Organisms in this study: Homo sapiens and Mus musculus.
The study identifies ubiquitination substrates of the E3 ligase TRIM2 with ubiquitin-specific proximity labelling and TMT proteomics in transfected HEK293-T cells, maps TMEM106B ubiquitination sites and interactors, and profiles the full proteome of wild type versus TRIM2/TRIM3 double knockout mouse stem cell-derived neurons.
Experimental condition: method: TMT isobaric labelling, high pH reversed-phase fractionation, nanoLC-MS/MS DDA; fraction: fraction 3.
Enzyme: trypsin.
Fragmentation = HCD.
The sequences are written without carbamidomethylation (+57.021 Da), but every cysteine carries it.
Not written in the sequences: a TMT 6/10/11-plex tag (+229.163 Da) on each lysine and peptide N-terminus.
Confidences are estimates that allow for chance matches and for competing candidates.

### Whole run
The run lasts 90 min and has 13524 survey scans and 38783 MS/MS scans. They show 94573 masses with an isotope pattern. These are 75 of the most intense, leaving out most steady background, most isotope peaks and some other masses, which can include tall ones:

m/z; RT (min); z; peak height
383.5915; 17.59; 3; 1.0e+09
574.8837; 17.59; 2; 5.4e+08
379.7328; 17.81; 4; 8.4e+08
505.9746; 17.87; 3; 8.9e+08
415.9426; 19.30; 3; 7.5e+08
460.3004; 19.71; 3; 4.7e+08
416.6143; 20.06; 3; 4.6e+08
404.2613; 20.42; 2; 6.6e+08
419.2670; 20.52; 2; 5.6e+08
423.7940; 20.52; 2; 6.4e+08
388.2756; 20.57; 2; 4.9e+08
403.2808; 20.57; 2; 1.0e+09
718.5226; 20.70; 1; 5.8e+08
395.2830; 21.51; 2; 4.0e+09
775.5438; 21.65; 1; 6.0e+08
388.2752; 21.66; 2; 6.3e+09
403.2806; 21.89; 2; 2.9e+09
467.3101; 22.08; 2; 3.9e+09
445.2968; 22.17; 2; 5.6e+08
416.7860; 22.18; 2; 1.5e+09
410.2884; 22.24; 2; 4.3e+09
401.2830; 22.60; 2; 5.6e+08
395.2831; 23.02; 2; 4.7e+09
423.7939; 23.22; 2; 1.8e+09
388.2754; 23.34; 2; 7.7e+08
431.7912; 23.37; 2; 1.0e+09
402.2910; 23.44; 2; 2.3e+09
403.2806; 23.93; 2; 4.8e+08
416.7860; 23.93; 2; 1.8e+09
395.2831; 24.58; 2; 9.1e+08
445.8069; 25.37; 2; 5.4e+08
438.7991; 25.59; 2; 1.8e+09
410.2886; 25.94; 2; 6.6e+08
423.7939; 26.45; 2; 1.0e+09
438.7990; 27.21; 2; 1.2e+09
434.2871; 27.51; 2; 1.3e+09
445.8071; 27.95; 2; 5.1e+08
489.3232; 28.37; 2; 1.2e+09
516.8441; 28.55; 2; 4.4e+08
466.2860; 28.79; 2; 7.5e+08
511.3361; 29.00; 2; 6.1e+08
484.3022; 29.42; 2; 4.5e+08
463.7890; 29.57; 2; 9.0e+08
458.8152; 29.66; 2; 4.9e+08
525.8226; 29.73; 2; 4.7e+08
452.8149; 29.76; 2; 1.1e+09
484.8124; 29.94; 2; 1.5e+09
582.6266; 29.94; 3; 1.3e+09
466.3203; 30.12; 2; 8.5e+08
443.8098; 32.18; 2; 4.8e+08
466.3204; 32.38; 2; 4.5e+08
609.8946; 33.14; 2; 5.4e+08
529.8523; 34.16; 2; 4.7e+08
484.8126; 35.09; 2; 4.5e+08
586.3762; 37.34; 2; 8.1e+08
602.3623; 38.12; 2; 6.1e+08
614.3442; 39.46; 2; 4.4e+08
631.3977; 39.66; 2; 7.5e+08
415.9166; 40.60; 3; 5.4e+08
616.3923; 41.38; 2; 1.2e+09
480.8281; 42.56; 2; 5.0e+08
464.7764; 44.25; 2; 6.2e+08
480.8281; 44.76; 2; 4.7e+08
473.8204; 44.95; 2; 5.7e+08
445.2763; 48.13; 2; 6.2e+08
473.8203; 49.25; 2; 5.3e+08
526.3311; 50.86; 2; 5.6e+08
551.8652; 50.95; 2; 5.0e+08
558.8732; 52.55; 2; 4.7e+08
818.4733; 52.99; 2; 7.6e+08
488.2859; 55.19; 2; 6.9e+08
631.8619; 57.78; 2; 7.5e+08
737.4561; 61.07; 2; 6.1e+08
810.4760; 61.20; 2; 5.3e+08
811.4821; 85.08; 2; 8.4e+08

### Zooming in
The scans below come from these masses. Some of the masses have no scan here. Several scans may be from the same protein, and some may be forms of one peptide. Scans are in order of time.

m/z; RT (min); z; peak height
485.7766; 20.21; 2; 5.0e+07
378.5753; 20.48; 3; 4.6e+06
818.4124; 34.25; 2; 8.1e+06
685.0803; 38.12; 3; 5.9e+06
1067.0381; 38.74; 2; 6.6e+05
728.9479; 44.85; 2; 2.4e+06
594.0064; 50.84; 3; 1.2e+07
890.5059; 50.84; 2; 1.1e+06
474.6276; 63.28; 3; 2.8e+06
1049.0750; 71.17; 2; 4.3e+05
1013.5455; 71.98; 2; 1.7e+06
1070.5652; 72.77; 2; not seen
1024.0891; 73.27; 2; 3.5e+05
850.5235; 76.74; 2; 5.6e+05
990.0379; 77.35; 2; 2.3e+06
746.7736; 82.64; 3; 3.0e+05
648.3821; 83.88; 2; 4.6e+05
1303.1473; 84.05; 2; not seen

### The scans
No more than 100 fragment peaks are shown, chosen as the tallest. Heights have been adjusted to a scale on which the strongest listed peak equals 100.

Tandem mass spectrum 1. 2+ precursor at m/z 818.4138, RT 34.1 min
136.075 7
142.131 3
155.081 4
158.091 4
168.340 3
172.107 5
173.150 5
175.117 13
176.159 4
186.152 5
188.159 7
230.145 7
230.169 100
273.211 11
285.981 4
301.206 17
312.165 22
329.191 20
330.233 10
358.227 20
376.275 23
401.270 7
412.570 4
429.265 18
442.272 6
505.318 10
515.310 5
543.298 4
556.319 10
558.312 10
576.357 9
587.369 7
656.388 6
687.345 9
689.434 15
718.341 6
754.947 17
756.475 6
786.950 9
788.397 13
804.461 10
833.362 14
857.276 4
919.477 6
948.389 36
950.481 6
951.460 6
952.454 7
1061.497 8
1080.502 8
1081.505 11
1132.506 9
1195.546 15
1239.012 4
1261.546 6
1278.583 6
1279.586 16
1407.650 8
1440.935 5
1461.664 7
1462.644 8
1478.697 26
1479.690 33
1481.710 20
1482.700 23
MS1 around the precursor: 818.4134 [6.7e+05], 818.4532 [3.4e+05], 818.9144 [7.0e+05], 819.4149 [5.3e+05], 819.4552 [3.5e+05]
What each peak is:
175.12	y1
329.19	y3
442.27	y4
556.32	y5
1278.58	y11
358.23	b1
429.27	b2
558.31	b3
687.35	b4
788.40	b5
951.46	b6
1080.50	b7
158.09	y1-NH3
312.17	y3-NH3
1061.50	y9-NH3
330.23	a1
401.27	a2
136.08	immonium Y
230.17	cleaved tag
Rank 1: QAEETYENIPGR
ID confidence: secure, 99%
Source protein: Importin-5 (Ipo5, Q8BKC5)
Further peaks fit a co-eluting peptide: AQCEDDLAEK [z=2] - y1 376.28, y2 505.32, y3 576.36, y4 689.43, b4 718.34, y5 804.46, b5 833.36, b6 948.39, b8 1132.51, b9 1261.55

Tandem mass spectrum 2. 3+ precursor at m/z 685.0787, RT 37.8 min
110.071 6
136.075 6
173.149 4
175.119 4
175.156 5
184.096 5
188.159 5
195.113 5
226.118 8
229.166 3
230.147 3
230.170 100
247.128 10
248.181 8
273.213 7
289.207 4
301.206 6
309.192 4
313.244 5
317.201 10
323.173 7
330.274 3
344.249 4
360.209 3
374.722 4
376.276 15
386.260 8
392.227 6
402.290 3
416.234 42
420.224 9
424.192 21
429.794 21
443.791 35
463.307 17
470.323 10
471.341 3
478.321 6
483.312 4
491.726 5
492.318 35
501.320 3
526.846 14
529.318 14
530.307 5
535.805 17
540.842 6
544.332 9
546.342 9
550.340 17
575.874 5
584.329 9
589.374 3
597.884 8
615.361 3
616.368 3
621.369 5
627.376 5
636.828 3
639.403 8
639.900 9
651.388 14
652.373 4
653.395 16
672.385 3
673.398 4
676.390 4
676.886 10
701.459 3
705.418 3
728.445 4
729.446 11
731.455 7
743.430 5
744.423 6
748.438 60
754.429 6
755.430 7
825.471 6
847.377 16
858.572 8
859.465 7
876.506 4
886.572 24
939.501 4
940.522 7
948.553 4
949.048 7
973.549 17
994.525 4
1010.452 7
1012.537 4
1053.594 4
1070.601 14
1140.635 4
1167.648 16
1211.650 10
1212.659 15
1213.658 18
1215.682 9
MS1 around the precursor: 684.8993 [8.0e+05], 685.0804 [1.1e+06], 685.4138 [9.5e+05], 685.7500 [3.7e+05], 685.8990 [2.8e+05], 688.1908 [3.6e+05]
What each peak is:
376.28	y1
463.31	y2
550.34	y3
651.39	y4
748.44	y5
374.72	y5^2+
876.51	y6
973.55	y7
1070.60	y8
535.81	y8^2+
1167.65	y9
584.33	y9^2+
301.21	b1
416.23	b2
529.32	b3
886.57	b4
443.79	b4^2+
492.32	b5^2+
540.84	b6^2+
589.37	b7^2+
653.40	b8^2+
859.47	y6-NH3
483.31	b5-H2O^2+
273.21	a1
501.32	a3
195.11	int PP
226.12	int PQ
323.17	int PPQ
420.22	int PPPQ
230.17	cleaved tag
Rank 1: ADLKPPPQPTSSK
ID confidence: secure, 99%
Source protein: CST complex subunit CTC1 (Ctc1, Q5SUQ9)
Further peaks fit a co-eluting peptide: SLNAGAYSK [z=2] - b4 615.36, b5 672.39, y5 754.43, y7 939.50

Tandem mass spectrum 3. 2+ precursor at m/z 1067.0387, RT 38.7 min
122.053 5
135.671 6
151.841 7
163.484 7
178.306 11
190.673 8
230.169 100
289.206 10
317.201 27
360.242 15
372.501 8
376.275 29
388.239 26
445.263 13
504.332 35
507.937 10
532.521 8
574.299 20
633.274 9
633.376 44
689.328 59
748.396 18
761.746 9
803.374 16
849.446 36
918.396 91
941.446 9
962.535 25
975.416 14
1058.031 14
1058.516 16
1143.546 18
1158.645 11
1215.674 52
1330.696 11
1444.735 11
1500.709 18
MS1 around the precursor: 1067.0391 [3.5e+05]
What each peak is:
376.28	y1
504.33	y2
633.38	y3
748.40	y4
849.45	y5
962.54	y6
1158.65	y8
1215.67	y9
1330.70	y10
1444.74	y11
317.20	b1
388.24	b2
445.26	b3
574.30	b4
689.33	b5
803.37	b6
918.40	b7
975.42	b8
1500.71	b13
289.21	a1
360.24	a2
1058.03	precursor-H2O^2+
1058.52	precursor-NH3^2+
230.17	cleaved tag
Rank 1: SAGEDNDGPVLTDEQK
ID confidence: secure, 99%
Source protein: ADP-ribosylation factor-like protein 6-interacting protein 4 (Arl6ip4, Q9JM93)

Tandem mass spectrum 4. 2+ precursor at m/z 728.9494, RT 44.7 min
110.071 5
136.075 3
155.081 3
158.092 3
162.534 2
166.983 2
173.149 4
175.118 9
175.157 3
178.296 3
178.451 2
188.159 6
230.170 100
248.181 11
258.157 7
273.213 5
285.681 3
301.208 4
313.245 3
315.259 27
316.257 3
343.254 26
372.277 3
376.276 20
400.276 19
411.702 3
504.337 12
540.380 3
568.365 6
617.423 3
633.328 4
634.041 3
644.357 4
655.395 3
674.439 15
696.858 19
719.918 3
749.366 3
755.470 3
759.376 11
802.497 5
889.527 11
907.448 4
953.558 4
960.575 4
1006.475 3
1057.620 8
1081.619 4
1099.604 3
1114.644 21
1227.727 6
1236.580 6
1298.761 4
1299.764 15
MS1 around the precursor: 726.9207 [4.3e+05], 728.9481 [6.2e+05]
What each peak is:
376.28	y1
504.34	y2
617.42	y3
674.44	y4
802.50	y5
889.53	y6
960.58	y7
1057.62	y8
1114.64	y9
343.25	b1
400.28	b2
568.37	b4
655.40	b5
953.56	b8
1081.62	b9
315.26	a1
372.28	a2
155.08	int GP
230.17	cleaved tag
Rank 1: IGPASQGLQK
ID confidence: secure, 99%
Source protein: Carbonic anhydrase 2 (Ca2, P00920)

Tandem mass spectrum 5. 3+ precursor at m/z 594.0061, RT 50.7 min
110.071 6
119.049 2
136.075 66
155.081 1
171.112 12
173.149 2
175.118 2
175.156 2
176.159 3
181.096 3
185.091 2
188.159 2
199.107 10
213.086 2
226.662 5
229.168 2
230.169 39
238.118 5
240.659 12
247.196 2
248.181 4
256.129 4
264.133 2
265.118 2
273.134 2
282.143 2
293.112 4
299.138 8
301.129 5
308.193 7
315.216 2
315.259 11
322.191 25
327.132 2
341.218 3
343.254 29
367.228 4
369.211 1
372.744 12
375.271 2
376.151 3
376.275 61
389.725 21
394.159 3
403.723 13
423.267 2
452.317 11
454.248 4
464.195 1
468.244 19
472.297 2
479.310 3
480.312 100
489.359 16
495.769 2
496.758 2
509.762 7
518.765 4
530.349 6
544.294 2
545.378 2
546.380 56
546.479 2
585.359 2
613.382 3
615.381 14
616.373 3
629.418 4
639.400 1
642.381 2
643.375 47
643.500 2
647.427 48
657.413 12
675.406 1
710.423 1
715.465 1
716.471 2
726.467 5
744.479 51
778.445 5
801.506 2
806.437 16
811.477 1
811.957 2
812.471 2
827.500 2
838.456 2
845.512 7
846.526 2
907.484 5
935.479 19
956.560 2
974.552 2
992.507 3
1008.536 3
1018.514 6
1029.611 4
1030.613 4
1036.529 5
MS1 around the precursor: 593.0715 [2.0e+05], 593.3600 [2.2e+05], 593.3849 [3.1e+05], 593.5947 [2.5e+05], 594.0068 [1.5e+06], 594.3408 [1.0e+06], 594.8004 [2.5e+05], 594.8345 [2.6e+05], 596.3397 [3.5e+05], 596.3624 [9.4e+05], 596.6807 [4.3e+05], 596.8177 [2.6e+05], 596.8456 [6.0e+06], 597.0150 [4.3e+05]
What each peak is:
376.28	y1
489.36	y2
546.38	y3
647.43	y4
744.48	y5
372.74	y5^2+
423.27	y6^2+
343.25	b1
480.31	b2
240.66	b2^2+
643.38	b3
322.19	b3^2+
806.44	b4
403.72	b4^2+
935.48	b5
468.24	b5^2+
1036.53	b6
518.77	b6^2+
629.42	y4-H2O
315.22	y4-H2O^2+
726.47	y5-H2O
956.56	y7-H2O
1018.51	b6-H2O
509.76	b6-H2O^2+
315.26	a1
452.32	a2
615.38	a3
778.45	a4
907.48	a5
1008.54	a6
171.11	int GI
181.10	int TP-H2O
199.11	int TP
238.12	int PTG-H2O
256.13	int PTG
265.12	int YE-CO
273.13	int HY-CO
293.11	int YE
299.14	int YY-CO
301.13	int HY
327.13	int YY
369.21	int PTGI
376.15	int YET-H2O
394.16	int YET
464.20	int HYY
110.07	immonium H
136.08	immonium Y
230.17	cleaved tag
Rank 1: LHYYETPTGIK
ID confidence: secure, 99%
Source protein: Trafficking protein particle complex subunit 1 (Trappc1, Q5NCF2)

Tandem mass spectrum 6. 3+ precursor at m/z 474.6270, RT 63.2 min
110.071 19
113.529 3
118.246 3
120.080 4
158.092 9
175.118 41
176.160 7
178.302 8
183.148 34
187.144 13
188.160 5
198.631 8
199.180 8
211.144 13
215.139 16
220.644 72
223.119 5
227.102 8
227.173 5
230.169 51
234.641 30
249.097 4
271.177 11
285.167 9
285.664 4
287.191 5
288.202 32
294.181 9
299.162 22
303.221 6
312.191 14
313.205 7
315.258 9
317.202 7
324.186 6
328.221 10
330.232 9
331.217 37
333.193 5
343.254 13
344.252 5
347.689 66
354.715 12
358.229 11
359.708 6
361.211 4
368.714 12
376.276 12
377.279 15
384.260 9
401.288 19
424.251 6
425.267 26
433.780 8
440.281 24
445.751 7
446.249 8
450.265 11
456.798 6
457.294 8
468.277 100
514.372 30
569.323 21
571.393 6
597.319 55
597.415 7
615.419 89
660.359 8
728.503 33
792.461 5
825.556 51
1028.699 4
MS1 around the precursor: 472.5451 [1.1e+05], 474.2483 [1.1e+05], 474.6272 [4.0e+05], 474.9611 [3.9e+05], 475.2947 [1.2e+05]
What each peak is:
175.12	y1
288.20	y2
401.29	y3
514.37	y4
615.42	y5
728.50	y6
825.56	y7
331.22	b1
468.28	b2
234.64	b2^2+
597.32	b3
299.16	b3^2+
347.69	b4^2+
158.09	y1-NH3
271.18	y2-NH3
384.26	y3-NH3
597.42	y5-H2O
450.27	b2-H2O
445.75	b6-H2O^2+
303.22	a1
440.28	a2
569.32	a3
183.15	int PL-CO
187.14	int LT-CO
199.18	int LL-CO
211.14	int PL
215.14	int LT
227.10	int EP
227.17	int LL
294.18	int PLT-H2O
312.19	int PLT
328.22	int LTL
110.07	immonium H
230.17	cleaved tag
Rank 1: THEPLTLLLR
ID confidence: secure, 99%
Source protein: CST complex subunit CTC1 (Ctc1, Q5SUQ9)

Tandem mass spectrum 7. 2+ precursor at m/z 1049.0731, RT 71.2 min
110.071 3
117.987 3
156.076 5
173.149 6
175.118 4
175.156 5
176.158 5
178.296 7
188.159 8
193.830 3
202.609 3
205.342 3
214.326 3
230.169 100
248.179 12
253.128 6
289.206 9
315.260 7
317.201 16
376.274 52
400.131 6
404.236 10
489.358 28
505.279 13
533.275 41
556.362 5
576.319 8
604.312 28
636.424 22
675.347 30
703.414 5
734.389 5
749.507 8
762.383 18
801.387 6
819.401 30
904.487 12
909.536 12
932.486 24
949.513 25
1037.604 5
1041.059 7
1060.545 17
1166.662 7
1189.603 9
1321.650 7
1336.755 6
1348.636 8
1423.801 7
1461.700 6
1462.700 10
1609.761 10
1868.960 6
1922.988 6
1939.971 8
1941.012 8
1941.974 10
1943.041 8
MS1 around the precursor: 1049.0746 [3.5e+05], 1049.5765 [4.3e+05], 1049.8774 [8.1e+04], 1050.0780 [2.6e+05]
What each peak is:
376.27	y1
489.36	y2
636.42	y3
749.51	y4
909.54	y5
1037.60	y6
317.20	b1
404.24	b2
533.28	b3
604.31	b4
675.35	b5
762.38	b6
819.40	b7
932.49	b8
1060.55	b9
1348.64	b11
1461.70	b12
801.39	b7-H2O
289.21	a1
505.28	a3
576.32	a4
734.39	a6
904.49	a8
230.17	cleaved tag
1462.70	b12 isotope
Rank 1: SSEAASGIQQCLFLK
ID confidence: secure, 99%
Source protein: E3 ubiquitin-protein ligase TRIM32 (Trim32, Q8CH72)

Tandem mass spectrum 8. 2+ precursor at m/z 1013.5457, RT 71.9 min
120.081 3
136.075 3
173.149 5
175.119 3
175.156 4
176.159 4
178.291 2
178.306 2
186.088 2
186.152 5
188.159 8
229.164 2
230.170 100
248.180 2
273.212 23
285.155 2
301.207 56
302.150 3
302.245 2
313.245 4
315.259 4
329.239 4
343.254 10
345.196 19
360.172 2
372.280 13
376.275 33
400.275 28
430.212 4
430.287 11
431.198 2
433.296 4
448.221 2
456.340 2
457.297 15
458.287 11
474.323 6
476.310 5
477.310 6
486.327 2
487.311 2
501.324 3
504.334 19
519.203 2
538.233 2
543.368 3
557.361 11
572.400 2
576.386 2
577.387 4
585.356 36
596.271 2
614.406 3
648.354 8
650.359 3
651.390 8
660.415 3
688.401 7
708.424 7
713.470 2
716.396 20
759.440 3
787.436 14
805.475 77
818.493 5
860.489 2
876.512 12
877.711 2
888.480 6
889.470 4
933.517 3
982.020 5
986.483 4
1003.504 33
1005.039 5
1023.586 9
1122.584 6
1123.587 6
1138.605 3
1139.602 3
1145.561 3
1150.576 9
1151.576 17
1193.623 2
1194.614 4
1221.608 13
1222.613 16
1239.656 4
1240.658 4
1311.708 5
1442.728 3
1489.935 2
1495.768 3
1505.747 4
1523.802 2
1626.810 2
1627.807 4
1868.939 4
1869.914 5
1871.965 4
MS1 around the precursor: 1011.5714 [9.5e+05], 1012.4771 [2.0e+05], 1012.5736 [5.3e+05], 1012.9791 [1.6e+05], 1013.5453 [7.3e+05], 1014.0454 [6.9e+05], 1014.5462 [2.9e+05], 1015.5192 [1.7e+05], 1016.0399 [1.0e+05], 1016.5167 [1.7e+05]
What each peak is:
376.28	y1
504.33	y2
708.42	y4
805.48	y5
876.51	y6
1023.59	y7
1138.61	y8
1239.66	y9
1626.81	y13
301.21	b1
400.28	b2
457.30	b3
585.36	b4
716.40	b5
787.44	b6
888.48	b7
1003.50	b8
1150.58	b9
1221.61	b10
487.31	y2-NH3
986.48	b8-NH3
273.21	a1
372.28	a2
557.36	a4
688.40	a5
759.44	a6
860.49	a7
1122.58	a9
1193.62	a10
1005.04	precursor-NH3^2+
186.09	int GQ
285.16	int VGQ
302.15	int PGF
120.08	immonium F
230.17	cleaved tag
1123.59	a9 isotope
1139.60	y8 isotope
1222.61	b10 isotope
1240.66	y9 isotope
1627.81	y13 isotope
Rank 1: AVGQMATDFAPGFQK
ID confidence: secure, 99%
Source protein: Importin-5 (Ipo5, Q8BKC5)

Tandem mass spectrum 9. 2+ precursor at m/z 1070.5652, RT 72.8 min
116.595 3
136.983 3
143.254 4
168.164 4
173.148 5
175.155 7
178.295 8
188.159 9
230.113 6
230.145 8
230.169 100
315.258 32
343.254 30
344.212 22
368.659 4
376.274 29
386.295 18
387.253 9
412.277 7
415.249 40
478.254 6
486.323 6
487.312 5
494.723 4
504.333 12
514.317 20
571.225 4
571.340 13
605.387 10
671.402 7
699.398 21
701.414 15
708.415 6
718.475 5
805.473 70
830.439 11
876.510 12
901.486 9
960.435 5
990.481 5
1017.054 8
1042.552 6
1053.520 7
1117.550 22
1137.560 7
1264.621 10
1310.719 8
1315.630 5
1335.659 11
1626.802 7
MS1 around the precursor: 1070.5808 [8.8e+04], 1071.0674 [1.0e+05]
Relative to scan 8, this peptide measures about 114.04 Da heavier. The peaks in common include that scan's y1, y2, y4, y5, y6 and y13. Shifted by that mass: that scan's b1 to 415.25 (b2 here), b2 to 514.32 (b3 here), b3 to 571.34 (b4 here), b4 to 699.40 (b5 here), b5 to 830.44 (b6 here).
What each peak is:
376.27	y1
504.33	y2
708.42	y4
805.47	y5
876.51	y6
1626.80	y13
344.21	b1
415.25	b2
514.32	b3
571.34	b4
699.40	b5
830.44	b6
901.49	b7
1117.55	b9
1264.62	b10
1335.66	b11
487.31	y2-NH3
387.25	a2
486.32	a3
671.40	a5
230.17	cleaved tag
Rank 1: NAVGQMATDFAPGFQK
ID confidence: secure, 99%
Source protein: Importin-5 (Ipo5, Q8BKC5)

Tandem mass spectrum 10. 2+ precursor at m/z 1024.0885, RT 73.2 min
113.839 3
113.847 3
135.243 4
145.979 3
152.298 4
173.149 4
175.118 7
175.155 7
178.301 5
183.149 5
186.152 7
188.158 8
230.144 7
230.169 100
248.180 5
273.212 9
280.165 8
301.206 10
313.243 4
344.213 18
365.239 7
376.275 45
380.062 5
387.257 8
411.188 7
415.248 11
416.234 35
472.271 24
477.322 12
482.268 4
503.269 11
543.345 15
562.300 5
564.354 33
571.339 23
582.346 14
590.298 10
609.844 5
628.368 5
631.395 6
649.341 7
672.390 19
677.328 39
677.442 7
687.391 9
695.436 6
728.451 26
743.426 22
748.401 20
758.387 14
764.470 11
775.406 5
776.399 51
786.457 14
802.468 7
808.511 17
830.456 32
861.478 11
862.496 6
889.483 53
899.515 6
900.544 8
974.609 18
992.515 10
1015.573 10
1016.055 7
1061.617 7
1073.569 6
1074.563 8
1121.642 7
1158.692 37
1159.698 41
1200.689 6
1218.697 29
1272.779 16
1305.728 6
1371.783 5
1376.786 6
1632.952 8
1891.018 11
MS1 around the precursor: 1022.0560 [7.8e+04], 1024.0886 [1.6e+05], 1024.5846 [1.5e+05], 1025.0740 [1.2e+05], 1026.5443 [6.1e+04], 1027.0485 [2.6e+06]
What each peak is:
376.28	y1
477.32	y2
564.35	y3
677.44	y4
764.47	y5
974.61	y7
1158.69	y9
301.21	b1
416.23	b2
503.27	b3
590.30	b4
677.33	b5
776.40	b6
889.48	b7
1073.57	b9
571.34	y9-NH3^2+
758.39	b6-H2O
273.21	a1
562.30	a4
748.40	a6
1015.57	precursor-NH3^2+
230.17	cleaved tag
1159.70	y9 isotope
Rank 1: ADSSSVLPSPLSISTK
ID confidence: secure, 99%
Source protein: TBC1 domain family member 9B (Tbc1d9b, Q5SVR0)

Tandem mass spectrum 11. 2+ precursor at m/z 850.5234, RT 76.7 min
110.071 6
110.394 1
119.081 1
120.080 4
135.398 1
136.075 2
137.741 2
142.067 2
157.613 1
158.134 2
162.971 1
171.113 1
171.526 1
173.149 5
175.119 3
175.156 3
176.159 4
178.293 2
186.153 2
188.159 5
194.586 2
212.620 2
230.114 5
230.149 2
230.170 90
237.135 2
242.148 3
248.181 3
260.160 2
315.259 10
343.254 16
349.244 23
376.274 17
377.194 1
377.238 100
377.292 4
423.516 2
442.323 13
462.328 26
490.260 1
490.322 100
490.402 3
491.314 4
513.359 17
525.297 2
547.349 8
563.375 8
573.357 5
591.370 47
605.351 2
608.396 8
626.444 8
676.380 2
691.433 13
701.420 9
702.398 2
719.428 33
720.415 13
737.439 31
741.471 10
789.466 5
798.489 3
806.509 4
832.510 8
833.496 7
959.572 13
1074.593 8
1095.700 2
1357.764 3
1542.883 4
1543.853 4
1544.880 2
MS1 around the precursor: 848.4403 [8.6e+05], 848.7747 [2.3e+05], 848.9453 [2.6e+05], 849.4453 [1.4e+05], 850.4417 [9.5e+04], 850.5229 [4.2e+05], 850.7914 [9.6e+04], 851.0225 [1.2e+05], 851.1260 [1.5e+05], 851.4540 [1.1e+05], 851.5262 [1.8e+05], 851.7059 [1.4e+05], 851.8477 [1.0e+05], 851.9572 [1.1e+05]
What each peak is:
376.27	y1
490.32	y2
605.35	y3
789.47	y5
959.57	y7
1074.59	y8
343.25	b1
442.32	b2
513.36	b3
626.44	b4
741.47	b5
798.49	b6
1095.70	b9
315.26	a1
242.15	int GIA
230.17	cleaved tag
Rank 1: IVAIN[Deamidated]GIALDNK
ID confidence: secure, 99%
Source protein: Disks large homolog 5 (Dlg5, E9Q9R9)

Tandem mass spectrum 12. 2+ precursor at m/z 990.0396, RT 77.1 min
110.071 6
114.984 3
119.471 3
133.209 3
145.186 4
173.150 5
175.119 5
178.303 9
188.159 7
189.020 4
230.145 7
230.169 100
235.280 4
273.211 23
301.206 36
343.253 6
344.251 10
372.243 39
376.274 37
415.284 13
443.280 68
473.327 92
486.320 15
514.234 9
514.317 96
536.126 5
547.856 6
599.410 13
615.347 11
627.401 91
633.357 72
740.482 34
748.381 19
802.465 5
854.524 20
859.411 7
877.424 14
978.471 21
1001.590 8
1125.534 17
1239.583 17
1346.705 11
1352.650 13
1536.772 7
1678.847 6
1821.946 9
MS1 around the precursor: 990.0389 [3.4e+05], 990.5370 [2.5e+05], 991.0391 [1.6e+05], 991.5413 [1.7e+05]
What each peak is:
376.27	y1
473.33	y2
633.36	y3
748.38	y4
877.42	y5
978.47	y6
1125.53	y7
1239.58	y8
1352.65	y9
1536.77	y11
1678.85	y13
301.21	b1
372.24	b2
443.28	b3
514.32	b4
627.40	b5
740.48	b6
854.52	b7
1001.59	b8
1346.71	b11
615.35	y3-H2O
859.41	y5-H2O
273.21	a1
344.25	a2
415.28	a3
486.32	a4
230.17	cleaved tag
Rank 1: AAAALINFTEDCPK
ID confidence: secure, 99%
Source protein: Importin-5 (Ipo5, Q8BKC5)

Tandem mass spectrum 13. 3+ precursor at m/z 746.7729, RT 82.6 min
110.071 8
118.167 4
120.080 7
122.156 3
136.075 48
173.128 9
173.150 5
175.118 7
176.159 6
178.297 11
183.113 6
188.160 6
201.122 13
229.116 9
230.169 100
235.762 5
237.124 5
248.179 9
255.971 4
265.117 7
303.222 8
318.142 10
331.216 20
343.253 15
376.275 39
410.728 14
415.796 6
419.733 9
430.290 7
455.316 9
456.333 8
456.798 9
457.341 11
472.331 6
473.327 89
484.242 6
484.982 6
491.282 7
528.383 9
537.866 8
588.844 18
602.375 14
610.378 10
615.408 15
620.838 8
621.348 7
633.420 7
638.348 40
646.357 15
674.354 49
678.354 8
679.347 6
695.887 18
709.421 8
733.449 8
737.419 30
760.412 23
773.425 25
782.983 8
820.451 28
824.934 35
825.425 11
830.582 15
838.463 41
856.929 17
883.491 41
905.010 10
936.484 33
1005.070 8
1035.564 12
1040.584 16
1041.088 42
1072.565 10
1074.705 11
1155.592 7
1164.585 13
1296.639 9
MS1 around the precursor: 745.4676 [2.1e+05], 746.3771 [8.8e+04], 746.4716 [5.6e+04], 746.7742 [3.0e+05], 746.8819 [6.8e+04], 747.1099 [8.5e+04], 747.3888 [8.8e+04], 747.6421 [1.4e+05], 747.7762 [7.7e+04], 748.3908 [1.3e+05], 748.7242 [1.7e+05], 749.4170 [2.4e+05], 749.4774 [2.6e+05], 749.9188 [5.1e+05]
What each peak is:
376.28	y1
473.33	y2
830.58	y3
415.80	y3^2+
472.33	y4^2+
1074.71	y5
537.87	y5^2+
602.38	y6^2+
733.45	y8^2+
782.98	y9^2+
905.01	y11^2+
331.22	b1
430.29	b2
674.35	b4
773.43	b5
936.48	b6
1035.56	b7
1164.59	b8
883.49	b11^2+
455.32	y2-H2O
303.22	a1
646.36	a4
136.08	immonium Y
230.17	cleaved tag
Rank 1: TVEDVYVEMLKPK
ID confidence: secure, 99%
Source protein: Disks large homolog 5 (Dlg5, E9Q9R9)

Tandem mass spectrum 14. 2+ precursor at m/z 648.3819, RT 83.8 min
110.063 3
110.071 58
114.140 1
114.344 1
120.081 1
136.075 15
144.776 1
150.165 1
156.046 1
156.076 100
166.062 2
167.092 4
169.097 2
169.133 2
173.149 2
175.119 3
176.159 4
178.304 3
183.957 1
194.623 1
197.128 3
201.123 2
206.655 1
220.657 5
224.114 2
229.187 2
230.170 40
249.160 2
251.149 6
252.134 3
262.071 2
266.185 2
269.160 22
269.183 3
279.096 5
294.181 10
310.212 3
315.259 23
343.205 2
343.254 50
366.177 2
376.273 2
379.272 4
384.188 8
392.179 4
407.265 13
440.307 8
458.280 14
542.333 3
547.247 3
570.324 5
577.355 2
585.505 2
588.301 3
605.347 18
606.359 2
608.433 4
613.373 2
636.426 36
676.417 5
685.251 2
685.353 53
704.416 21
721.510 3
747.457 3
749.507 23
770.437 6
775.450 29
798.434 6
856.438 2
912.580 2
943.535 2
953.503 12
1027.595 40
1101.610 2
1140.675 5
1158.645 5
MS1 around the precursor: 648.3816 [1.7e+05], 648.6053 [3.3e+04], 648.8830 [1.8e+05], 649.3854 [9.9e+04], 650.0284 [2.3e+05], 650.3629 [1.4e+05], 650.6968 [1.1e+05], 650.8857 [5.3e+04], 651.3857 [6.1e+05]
What each peak is:
156.08	y1
269.16	y2
384.19	y3
547.25	y4
953.50	y8
343.25	b1
440.31	b2
636.43	b4
749.51	b5
912.58	b6
1027.60	b7
1140.68	b8
251.15	y2-H2O
366.18	y3-H2O
315.26	a1
608.43	a4
169.13	int PV-CO
197.13	int PV
279.10	int YD
294.18	int PPV
310.21	int PVL
392.18	int LYD
407.27	int PPVL
570.32	int PPVLY
588.30	int PVLYD
685.35	int PPVLYD
110.07	immonium H
136.08	immonium Y
230.17	cleaved tag
Rank 1: LPPVLYDIH
ID confidence: secure, 99%
Source protein: DDB1- and CUL4-associated factor 5 (Dcaf5, Q80T85)

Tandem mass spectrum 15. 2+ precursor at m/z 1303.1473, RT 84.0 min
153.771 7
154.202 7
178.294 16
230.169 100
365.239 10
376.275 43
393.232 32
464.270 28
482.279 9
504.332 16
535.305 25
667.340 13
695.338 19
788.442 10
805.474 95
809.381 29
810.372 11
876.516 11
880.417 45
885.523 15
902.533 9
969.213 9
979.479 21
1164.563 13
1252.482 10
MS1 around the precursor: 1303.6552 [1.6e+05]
Relative to scan 9, this peptide measures about 465.16 Da heavier. The peaks in common include scan 9's y1, y2, y5 and y6. Moved by the same mass: that scan's b1 to 809.38 (b5 here), b2 to 880.42 (b6 here), b3 to 979.48 (b7 here), b5 to 1164.56 (b9 here).
What each peak is:
376.28	y1
504.33	y2
805.47	y5
876.52	y6
393.23	b1
464.27	b2
535.31	b3
695.34	b4
809.38	b5
880.42	b6
979.48	b7
1164.56	b9
788.44	y5-NH3
365.24	a1
667.34	a4
230.17	cleaved tag
Rank 1: YAACNAVGQMATDFAPGFQK
ID confidence: secure, 99%
Source protein: Importin-5 (Ipo5, Q8BKC5)

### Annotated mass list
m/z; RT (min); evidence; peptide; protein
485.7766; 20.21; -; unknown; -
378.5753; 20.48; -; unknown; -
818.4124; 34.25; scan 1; QAEETYENIPGR; Ipo5
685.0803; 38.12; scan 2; ADLKPPPQPTSSK; Ctc1
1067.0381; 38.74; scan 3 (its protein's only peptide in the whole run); SAGEDNDGPVLTDEQK; Arl6ip4 (rests on one peptide)
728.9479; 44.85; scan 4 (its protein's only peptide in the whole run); IGPASQGLQK; Ca2 (rests on one peptide)
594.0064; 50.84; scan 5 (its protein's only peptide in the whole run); LHYYETPTGIK; Trappc1 (rests on one peptide)
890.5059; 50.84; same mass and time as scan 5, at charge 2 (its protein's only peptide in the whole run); LHYYETPTGIK; Trappc1 (rests on one peptide)
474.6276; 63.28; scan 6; THEPLTLLLR; Ctc1
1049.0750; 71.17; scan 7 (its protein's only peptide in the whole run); SSEAASGIQQCLFLK; Trim32 (rests on one peptide)
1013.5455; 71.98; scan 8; AVGQMATDFAPGFQK; Ipo5
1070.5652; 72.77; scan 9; NAVGQMATDFAPGFQK; Ipo5
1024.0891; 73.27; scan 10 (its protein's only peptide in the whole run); ADSSSVLPSPLSISTK; Tbc1d9b (rests on one peptide)
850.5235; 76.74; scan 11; IVAIN[Deamidated]GIALDNK; Dlg5
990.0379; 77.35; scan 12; AAAALINFTEDCPK; Ipo5
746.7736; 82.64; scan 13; TVEDVYVEMLKPK; Dlg5
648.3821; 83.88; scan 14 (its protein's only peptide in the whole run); LPPVLYDIH; Dcaf5 (rests on one peptide)
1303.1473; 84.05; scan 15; YAACNAVGQMATDFAPGFQK; Ipo5

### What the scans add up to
- Scans 1, 8, 9, 12 and 15: 5 peptides of Importin-5 (Ipo5, Q8BKC5). These scans cover residues 28-39, 417-436 and 462-475 of its 1097 residues.
- Scans 2 and 6: 2 peptides of CST complex subunit CTC1 (Ctc1, Q5SUQ9). These scans cover residues 327-339 and 1129-1138 of its 1212 residues.
- Scans 11 and 13: 2 peptides of Disks large homolog 5 (Dlg5, E9Q9R9). These scans cover residues 761-772 and 1562-1574 of its 1921 residues.